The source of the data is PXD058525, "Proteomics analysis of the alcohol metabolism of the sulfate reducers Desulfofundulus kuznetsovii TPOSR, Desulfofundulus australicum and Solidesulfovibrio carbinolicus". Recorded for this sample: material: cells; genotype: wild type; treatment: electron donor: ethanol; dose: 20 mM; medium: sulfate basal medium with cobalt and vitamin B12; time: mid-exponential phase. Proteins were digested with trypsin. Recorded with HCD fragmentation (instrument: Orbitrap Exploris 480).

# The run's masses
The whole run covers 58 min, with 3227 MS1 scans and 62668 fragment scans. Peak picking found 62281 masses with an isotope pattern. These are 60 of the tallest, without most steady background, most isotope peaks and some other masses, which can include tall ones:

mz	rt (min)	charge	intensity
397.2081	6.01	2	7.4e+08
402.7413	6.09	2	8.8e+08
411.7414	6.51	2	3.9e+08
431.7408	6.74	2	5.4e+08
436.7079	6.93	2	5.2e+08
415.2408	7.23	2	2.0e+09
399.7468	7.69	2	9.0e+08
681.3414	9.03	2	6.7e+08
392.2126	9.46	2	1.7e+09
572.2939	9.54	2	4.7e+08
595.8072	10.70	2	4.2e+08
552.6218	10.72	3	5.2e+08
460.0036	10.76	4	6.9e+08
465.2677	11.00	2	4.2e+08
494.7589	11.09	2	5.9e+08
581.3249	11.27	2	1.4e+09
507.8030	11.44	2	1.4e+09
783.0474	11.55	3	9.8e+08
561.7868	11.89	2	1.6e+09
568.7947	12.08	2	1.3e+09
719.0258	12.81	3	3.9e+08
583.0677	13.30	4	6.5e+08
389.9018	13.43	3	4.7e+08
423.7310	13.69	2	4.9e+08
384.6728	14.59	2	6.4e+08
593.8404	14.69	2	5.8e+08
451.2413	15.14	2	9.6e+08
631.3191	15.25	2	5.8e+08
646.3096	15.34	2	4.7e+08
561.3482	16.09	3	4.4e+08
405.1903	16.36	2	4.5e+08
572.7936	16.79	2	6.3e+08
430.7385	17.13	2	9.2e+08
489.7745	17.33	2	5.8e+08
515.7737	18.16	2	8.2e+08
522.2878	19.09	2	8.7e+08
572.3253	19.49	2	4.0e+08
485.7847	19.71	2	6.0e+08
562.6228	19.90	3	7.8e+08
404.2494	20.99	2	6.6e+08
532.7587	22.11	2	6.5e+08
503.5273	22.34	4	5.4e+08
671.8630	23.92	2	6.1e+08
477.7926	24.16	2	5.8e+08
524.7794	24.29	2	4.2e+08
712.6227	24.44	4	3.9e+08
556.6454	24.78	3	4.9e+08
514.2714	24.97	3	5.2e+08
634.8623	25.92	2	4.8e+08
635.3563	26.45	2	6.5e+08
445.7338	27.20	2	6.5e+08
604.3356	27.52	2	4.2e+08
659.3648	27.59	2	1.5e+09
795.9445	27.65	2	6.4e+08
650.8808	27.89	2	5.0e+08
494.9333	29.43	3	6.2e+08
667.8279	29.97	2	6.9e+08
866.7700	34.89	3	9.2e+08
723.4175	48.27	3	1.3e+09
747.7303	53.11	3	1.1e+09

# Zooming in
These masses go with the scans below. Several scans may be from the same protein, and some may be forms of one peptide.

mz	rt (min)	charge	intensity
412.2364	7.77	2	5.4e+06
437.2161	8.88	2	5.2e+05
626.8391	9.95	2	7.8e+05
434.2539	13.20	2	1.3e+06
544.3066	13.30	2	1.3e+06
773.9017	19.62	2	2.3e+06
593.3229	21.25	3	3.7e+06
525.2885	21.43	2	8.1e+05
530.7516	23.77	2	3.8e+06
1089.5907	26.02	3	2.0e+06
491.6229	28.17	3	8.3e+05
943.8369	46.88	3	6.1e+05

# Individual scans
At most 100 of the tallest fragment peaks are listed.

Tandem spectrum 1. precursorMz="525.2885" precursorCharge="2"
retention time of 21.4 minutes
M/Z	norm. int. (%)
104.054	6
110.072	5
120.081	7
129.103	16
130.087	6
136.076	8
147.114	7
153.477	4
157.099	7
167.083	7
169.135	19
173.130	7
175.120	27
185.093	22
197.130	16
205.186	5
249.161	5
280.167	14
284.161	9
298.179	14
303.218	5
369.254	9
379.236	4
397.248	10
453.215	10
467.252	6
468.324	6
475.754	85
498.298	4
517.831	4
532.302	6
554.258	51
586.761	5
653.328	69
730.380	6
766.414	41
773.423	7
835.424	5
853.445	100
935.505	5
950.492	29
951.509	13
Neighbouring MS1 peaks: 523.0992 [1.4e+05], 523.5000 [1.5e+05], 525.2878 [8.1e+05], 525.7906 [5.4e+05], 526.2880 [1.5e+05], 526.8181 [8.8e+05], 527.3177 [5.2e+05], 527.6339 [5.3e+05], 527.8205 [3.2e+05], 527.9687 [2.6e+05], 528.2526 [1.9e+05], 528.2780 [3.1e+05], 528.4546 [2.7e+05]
Rank 1: VPSLVTYDR
Assignment confidence: secure, 99%
Assigned peaks: {"136.076": "immonium Y", "157.099": "int PS-28", "167.083": "int PS-18", "169.135": "a2", "175.120": "y1", "185.093": "int PS", "197.130": "b2", "280.167": "int PSL-18", "284.161": "b3", "298.179": "int PSL", "369.254": "a4", "379.236": "b4-18", "397.248": "b4", "453.215": "y3", "475.754": "y8^2", "498.298": "int PSLVT", "554.258": "y4", "653.328": "y5", "766.414": "y6", "853.445": "y7", "950.492": "y8"}

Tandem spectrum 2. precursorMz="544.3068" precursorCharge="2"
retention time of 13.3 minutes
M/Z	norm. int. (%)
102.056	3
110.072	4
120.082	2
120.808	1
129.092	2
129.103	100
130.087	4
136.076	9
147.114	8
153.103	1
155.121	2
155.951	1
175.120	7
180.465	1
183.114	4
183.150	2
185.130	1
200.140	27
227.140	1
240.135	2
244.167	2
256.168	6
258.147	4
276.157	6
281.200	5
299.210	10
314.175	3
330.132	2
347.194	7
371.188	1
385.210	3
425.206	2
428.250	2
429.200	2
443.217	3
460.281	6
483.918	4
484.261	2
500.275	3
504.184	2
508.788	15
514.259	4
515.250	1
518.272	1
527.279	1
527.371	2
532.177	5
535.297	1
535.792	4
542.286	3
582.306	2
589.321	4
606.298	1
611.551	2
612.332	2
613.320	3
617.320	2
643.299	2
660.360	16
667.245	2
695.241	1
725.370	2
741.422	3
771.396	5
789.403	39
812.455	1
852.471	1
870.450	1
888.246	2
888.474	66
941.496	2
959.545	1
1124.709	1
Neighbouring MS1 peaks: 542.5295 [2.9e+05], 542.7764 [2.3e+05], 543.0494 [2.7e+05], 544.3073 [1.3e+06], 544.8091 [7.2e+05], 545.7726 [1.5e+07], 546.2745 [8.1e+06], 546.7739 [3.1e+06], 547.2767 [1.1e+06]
Rank 1: no reliable match

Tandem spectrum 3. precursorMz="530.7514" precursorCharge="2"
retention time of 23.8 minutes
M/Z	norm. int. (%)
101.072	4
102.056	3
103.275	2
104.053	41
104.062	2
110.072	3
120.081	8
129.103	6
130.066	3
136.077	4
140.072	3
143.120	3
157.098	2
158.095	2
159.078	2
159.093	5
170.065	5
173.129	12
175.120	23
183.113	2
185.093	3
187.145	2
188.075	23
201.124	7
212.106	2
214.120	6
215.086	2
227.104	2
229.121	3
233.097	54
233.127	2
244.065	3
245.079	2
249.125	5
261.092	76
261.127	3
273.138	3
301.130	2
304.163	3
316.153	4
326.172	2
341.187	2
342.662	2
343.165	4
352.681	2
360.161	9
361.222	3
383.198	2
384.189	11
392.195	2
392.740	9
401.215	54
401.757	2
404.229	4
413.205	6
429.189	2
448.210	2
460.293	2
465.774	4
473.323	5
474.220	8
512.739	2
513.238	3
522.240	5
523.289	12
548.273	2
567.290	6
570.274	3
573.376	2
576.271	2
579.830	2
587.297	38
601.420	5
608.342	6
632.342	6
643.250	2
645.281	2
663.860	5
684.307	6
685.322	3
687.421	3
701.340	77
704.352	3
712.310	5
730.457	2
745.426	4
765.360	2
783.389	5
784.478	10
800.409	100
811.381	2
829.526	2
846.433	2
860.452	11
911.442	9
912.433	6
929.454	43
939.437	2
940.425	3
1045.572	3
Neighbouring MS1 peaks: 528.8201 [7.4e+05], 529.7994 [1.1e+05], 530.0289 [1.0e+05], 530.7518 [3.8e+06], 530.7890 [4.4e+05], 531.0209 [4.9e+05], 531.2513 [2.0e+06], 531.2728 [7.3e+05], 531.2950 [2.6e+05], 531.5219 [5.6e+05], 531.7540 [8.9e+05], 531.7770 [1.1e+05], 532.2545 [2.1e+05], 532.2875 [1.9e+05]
Rank 1: MEVNWPER
Assignment confidence: secure, 99%
Assigned peaks: {"102.056": "immonium E", "104.053": "immonium M", "158.095": "y1-17", "159.093": "immonium W", "175.120": "y1", "201.124": "int EV-28", "214.120": "int VN", "227.104": "int PE", "229.121": "int EV", "233.097": "a2", "261.092": "b2", "273.138": "int NW-28", "301.130": "int NW", "304.163": "y2", "342.662": "y5-17^2", "343.165": "int EVN", "360.161": "b3", "384.189": "y3-17", "392.195": "y6-17^2", "401.215": "y3", "522.240": "precursor-17^2", "570.274": "y4-17", "587.297": "y4", "684.307": "y5-17", "701.340": "y5", "783.389": "y6-17", "800.409": "y6", "911.442": "y7-18", "912.433": "y7-17", "929.454": "y7"}
Looks chimeric with: SPLDYSDQGLDEAEKGIKR (4+, m/z 531.02): b2 185.093, b4 413.205, y4 473.323, b5 576.271, y5 601.420, y6 730.457, y9 1045.572

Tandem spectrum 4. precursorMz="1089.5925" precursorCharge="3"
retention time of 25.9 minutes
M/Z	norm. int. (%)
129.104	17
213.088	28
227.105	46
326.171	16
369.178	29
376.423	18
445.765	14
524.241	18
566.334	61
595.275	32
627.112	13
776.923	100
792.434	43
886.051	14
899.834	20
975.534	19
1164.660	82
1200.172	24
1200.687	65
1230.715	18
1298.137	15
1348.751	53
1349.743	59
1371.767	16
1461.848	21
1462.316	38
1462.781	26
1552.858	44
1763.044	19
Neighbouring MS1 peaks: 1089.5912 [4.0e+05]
Rank 1: ETLPEPAEAPATPAKPIPPEPVAAVPEPPQPK as its M+1 isotope
Assignment confidence: uncertain, 60%
Assigned peaks: {"129.104": "y1-18", "213.088": "b2-18", "227.105": "int PE", "326.171": "b3-18", "369.178": "int PAEA", "524.241": "int PEPAE", "566.334": "y5", "595.275": "int PEPAEA", "776.923": "y15^2", "792.434": "y7", "1164.660": "y23^2", "1200.172": "y24^2", "1348.751": "y27^2", "1552.858": "y15"}

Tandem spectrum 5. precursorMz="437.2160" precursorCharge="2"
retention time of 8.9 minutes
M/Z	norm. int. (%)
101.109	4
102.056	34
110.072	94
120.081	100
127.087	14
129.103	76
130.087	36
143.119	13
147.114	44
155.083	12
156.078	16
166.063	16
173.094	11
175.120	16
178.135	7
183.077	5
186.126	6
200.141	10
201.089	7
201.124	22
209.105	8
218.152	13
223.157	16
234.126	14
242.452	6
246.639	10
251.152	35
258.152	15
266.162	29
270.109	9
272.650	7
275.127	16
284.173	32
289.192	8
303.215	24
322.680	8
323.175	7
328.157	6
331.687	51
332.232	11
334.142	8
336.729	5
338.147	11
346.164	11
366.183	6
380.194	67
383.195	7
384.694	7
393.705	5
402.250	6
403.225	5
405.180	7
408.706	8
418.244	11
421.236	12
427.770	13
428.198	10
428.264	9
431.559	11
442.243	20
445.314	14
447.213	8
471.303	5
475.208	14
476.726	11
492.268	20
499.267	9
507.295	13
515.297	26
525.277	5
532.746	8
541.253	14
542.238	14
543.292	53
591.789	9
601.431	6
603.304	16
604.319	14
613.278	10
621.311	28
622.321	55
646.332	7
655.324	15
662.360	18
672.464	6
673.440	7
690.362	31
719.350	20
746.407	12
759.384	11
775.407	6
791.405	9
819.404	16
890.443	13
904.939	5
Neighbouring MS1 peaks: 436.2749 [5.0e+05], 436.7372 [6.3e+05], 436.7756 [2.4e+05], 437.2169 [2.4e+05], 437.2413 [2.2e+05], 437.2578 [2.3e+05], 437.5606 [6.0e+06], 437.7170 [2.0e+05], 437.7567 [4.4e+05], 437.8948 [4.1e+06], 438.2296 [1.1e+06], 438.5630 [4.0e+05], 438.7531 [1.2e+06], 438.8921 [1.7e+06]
Rank 1: GPDWDKR
Assignment confidence: probable, 90%
Assigned peaks: {"101.109": "immonium K", "127.087": "a2", "155.083": "b2", "175.120": "y1", "270.109": "b3", "303.215": "y2", "408.706": "y6^2", "418.244": "y3", "604.319": "y4", "719.350": "y5"}
Looks chimeric with: GLRDTFEAHHK (3+, m/z 437.56): y1 147.114, y2 284.173, y3 421.236, b4 442.243, y4 492.268, b5 543.292, y5 621.311, b6 690.362, b7 819.404, b8 890.443

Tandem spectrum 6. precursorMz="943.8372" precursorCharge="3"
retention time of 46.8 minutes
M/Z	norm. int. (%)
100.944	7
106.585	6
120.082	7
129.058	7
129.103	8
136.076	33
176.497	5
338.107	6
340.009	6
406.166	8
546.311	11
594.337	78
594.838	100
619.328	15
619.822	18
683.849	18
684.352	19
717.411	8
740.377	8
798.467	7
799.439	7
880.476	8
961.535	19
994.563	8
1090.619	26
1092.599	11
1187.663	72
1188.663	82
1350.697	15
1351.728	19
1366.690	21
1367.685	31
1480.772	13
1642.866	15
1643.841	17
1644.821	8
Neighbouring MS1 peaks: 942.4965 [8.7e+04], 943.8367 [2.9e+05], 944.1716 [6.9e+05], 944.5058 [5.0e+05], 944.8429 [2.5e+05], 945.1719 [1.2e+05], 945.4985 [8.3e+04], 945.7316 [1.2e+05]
Rank 1: VLRPGGAFYFEEIYPPLYANPLFR
Assignment confidence: probable, 90%
Assigned peaks: {"120.082": "immonium F", "136.076": "immonium Y", "406.166": "int FEE", "594.337": "y10^2", "594.838": "y10^2 isotope", "619.328": "b11^2", "683.849": "b12^2", "684.352": "b12^2 isotope", "717.411": "y6", "798.467": "b8", "880.476": "y7", "961.535": "b9", "1090.619": "y9", "1187.663": "y10", "1188.663": "y10 isotope", "1366.690": "b12", "1367.685": "b12 isotope"}

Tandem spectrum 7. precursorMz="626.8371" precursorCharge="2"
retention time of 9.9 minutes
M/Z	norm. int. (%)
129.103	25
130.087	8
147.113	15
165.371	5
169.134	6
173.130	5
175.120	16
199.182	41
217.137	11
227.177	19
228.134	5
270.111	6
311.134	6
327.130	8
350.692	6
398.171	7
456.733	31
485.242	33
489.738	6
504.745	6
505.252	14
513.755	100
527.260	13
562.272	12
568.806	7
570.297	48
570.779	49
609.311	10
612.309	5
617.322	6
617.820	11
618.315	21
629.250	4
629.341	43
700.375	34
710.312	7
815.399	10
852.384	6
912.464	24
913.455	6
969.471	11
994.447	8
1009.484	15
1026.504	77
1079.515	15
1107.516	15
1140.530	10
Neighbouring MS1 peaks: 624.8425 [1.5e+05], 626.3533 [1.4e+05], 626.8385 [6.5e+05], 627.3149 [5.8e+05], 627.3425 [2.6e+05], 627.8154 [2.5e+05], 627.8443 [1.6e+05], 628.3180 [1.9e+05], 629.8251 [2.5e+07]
Rank 1: LLGGPDAPKNDR
Assignment confidence: secure, 99%
Assigned peaks: {"175.120": "y1", "199.182": "a2", "227.177": "b2", "228.134": "int LGG", "270.111": "int GPD", "327.130": "int GGPD", "350.692": "y6^2", "456.733": "y8^2", "485.242": "y9^2", "504.745": "y10-18^2", "513.755": "y10^2", "570.297": "y11^2", "612.309": "y5-17", "629.341": "y5", "700.375": "y6", "815.399": "y7", "912.464": "y8", "1009.484": "y10-17", "1026.504": "y10"}

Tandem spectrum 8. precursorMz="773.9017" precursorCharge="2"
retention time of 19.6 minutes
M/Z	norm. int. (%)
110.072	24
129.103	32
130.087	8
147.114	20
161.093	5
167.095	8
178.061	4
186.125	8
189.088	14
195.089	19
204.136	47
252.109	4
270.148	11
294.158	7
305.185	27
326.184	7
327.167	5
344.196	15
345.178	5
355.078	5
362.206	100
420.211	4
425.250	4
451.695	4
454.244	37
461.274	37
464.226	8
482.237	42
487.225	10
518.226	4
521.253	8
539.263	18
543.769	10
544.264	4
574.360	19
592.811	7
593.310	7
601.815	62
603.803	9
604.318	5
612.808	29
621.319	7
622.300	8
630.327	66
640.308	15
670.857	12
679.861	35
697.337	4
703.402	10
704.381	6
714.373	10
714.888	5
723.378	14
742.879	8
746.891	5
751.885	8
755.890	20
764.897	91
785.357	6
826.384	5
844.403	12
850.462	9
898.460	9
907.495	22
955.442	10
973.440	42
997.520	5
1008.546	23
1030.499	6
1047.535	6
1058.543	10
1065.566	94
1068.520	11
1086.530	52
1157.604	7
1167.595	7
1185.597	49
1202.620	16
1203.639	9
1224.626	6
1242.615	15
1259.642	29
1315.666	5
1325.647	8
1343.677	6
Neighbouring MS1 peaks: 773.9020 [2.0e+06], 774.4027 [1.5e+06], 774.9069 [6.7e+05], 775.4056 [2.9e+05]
Rank 1: TSVGHGTGFELVGTGK
Assignment confidence: secure, 99%
Assigned peaks: {"110.072": "immonium H", "129.103": "y1-18", "130.087": "y1-17", "147.114": "y1", "161.093": "a2", "167.095": "int GH-28", "186.125": "y2-18", "189.088": "b2", "195.089": "int GH", "204.136": "y2", "252.109": "int GHG", "270.148": "b3-18", "294.158": "int VGH", "305.185": "y3", "327.167": "b4-18", "344.196": "y4-18", "345.178": "b4", "362.206": "y4", "454.244": "y9^2", "461.274": "y5", "464.226": "b5-18", "482.237": "b5", "487.225": "b10^2", "521.253": "b6-18", "539.263": "b6", "543.769": "b11^2", "574.360": "y6", "592.811": "y12-18^2", "593.310": "b12^2", "601.815": "y12^2", "612.808": "b13-18^2", "621.319": "y13-18^2", "622.300": "b7-18", "630.327": "y13^2", "640.308": "b7", "670.857": "y14-18^2", "679.861": "y14^2", "697.337": "b8", "703.402": "y7", "714.373": "y15-18^2", "723.378": "y15^2", "764.897": "precursor-18^2", "826.384": "b9-18", "844.403": "b9", "850.462": "y8", "907.495": "y9", "955.442": "b10-18", "973.440": "b10", "1008.546": "y10", "1065.566": "y11", "1068.520": "b11-18", "1086.530": "b11", "1157.604": "a12", "1167.595": "b12-18", "1185.597": "b12", "1202.620": "y12", "1224.626": "b13-18", "1242.615": "b13", "1259.642": "y13", "1315.666": "a14", "1325.647": "b14-18", "1343.677": "b14"}

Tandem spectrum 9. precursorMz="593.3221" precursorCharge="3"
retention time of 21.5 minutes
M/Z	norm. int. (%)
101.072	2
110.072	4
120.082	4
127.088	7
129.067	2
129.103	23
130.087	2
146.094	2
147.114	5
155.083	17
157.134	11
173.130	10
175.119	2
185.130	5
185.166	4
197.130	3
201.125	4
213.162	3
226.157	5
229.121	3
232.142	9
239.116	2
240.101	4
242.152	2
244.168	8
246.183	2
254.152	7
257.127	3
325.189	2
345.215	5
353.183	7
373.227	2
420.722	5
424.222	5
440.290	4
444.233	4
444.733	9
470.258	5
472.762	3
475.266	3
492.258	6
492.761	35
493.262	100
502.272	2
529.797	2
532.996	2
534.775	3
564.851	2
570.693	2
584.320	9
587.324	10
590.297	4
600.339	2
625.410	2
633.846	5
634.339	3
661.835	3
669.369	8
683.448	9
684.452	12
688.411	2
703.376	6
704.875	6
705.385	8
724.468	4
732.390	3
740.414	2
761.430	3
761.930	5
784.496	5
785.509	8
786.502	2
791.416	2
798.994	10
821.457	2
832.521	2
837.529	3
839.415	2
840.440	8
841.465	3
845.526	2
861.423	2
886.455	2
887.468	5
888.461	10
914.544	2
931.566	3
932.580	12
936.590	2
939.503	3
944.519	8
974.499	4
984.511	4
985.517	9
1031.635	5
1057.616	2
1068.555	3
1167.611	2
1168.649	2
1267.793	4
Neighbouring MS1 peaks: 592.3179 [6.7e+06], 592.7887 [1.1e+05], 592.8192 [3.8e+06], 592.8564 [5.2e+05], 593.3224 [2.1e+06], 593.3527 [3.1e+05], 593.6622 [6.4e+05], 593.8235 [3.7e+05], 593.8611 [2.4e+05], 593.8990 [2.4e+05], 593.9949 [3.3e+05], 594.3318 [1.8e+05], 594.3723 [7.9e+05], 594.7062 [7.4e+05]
Rank 1: QQLAAVVEVHIDKDGR
Assignment confidence: probable, 90%
Assigned peaks: {"101.072": "a1", "110.072": "immonium H", "175.119": "y1", "232.142": "y2", "239.116": "b2-18", "240.101": "b2-17", "242.152": "int AAV", "257.127": "b2", "353.183": "b3-17", "420.722": "y7^2", "424.222": "b4-17", "470.258": "y8^2", "475.266": "y4", "529.797": "b10-17^2", "534.775": "y9^2", "584.320": "y10^2", "587.324": "precursor-18^3", "590.297": "y5", "633.846": "y11^2", "669.369": "y12^2", "703.376": "y6", "704.875": "y13^2", "761.430": "y14^2", "761.930": "y14^2 isotope", "821.457": "b8-18", "840.440": "y7", "939.503": "y8", "1068.555": "y9", "1167.611": "y10"}

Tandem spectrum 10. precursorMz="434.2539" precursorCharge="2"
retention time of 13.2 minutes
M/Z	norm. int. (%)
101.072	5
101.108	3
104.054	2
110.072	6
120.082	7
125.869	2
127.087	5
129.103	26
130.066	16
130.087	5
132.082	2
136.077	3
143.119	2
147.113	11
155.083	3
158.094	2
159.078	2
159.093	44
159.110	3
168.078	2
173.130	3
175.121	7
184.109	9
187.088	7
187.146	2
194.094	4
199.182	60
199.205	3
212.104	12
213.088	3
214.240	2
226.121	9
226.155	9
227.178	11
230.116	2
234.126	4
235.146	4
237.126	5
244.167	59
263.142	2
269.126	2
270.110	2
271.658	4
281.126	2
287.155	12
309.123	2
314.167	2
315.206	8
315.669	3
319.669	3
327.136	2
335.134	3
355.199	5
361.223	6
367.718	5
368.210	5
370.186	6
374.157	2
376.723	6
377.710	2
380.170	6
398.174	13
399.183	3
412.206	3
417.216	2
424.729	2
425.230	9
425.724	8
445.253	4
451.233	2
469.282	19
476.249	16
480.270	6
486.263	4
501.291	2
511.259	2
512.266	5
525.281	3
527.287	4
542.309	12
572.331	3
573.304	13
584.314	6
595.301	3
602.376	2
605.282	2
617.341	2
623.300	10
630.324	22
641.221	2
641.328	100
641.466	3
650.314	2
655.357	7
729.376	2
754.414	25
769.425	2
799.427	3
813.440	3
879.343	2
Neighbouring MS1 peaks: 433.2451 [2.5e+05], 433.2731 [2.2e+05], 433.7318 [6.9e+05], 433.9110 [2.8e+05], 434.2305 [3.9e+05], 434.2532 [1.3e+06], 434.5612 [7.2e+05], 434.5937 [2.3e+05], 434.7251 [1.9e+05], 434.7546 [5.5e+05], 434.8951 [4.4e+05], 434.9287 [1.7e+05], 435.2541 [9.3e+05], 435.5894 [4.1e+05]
Compared with scan 7, the neutral mass is about 385.17 Da lighter. The peaks in common include scan 7's b2. Shifted by that mass, divided by the ion's charge: that scan's y5 to 244.167 (y2 here), y6 to 315.206 (y3 here), y8 to 527.287 (y5 here), y10 to 641.328 (y7 here), y11^2 to 377.710 (y8^2 here).
Rank 1: LLGGPDAPK
Assignment confidence: secure, 99%
Assigned peaks: {"101.108": "immonium K", "129.103": "y1-18", "130.087": "y1-17", "147.113": "y1", "199.182": "a2", "212.104": "int GGP", "226.155": "y2-18", "227.178": "b2", "244.167": "y2", "270.110": "int GPD", "315.206": "y3", "377.710": "y8^2", "527.287": "y5", "584.314": "y6", "641.328": "y7", "754.414": "y8"}
Looks chimeric with: KATQGWGPDSVR (3+, m/z 434.56): y1 175.121, y3 361.223, y4 476.249, y5 573.304, y6 630.324, b7 729.376

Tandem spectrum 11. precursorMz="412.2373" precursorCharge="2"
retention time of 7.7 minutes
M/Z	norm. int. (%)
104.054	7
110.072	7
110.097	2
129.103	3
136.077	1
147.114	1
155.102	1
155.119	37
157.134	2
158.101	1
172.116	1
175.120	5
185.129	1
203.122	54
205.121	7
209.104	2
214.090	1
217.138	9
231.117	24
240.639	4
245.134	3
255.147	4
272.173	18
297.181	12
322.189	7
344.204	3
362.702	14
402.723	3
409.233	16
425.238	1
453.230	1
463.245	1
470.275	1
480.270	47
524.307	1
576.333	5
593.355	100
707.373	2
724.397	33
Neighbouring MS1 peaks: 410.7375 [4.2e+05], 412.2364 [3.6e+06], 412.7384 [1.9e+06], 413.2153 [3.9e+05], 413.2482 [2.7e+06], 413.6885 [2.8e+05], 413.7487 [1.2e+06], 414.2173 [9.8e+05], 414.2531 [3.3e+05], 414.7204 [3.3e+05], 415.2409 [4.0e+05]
Rank 1: VMLAHPR
Assignment confidence: secure, 99%
Assigned peaks: {"104.054": "immonium M", "110.072": "immonium H", "157.134": "int LA-28", "175.120": "y1", "185.129": "int LA", "203.122": "a2", "209.104": "int AH", "217.138": "int ML-28", "231.117": "b2", "240.639": "y4^2", "245.134": "int ML", "255.147": "y2-17", "272.173": "y2", "297.181": "y5^2", "322.189": "int LAH", "344.204": "b3", "362.702": "y6^2", "409.233": "y3", "453.230": "int MLAH", "463.245": "y4-17", "480.270": "y4", "576.333": "y5-17", "593.355": "y5", "707.373": "y6-17", "724.397": "y6"}

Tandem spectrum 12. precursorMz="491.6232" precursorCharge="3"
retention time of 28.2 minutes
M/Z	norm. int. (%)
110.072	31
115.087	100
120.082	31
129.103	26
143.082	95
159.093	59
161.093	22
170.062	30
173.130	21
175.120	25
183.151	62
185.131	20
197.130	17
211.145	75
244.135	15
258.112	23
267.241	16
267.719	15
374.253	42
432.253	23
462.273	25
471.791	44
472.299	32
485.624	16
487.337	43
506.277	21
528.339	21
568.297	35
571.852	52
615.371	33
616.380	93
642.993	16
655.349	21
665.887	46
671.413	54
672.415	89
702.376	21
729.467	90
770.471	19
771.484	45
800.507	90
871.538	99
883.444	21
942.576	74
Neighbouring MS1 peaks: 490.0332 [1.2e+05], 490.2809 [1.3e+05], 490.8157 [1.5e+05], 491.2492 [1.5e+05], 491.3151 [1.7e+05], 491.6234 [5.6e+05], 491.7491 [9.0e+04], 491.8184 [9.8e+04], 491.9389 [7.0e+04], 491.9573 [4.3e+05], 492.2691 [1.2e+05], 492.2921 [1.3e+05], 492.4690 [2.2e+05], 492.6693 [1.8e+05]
Rank 1: AATSSLAAALELAKR
Assignment confidence: secure, 99%
Assigned peaks: {"115.087": "a2", "143.082": "b2", "175.120": "y1", "185.131": "int LA", "374.253": "y3", "471.791": "y9^2", "485.624": "precursor-18^3", "487.337": "y4", "528.339": "y10^2", "571.852": "y11^2", "615.371": "y12^2", "616.380": "y5", "655.349": "b8-18", "665.887": "y13^2", "729.467": "y6", "800.507": "y7", "871.538": "y8", "942.576": "y9"}

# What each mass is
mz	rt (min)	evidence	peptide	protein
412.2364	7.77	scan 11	VMLAHPR	Class I SAM-dependent methyltransferase (A0A4P6HP14)
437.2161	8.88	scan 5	GPDWDKR	Class I SAM-dependent methyltransferase (A0A4P6HP14)
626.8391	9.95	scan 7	LLGGPDAPKNDR	pdxA
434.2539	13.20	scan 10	LLGGPDAPK	pdxA
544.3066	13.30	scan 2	unlabelled	-
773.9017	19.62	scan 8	TSVGHGTGFELVGTGK	pdxA
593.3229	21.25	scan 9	QQLAAVVEVHIDKDGR	tolA
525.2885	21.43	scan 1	VPSLVTYDR	pdxA
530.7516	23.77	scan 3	MEVNWPER	Class I SAM-dependent methyltransferase (A0A4P6HP14)
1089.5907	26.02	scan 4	ETLPEPAEAPATPAKPIPPEPVAAVPEPPQPK as its M+1 isotope (uncertain)	tolA, if the peptide is right
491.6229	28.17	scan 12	AATSSLAAALELAKR	pdxA
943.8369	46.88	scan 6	VLRPGGAFYFEEIYPPLYANPLFR	Class I SAM-dependent methyltransferase (A0A4P6HP14)

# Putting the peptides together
- Scans 1, 7, 8, 10 and 12: 5 peptides of 4-hydroxythreonine-4-phosphate dehydrogenase PdxA (pdxA, A0A4P6HKL7, Solidesulfovibrio carbinolicus). These scans cover residues 29-40, 183-191 and 303-333 of its 336 residues.
- Scans 3, 5, 6 and 11: 4 peptides of Class I SAM-dependent methyltransferase (C3Y92_16925, A0A4P6HP14, Solidesulfovibrio carbinolicus). These scans cover residues 1-8, 81-87 and 129-159 of its 200 residues.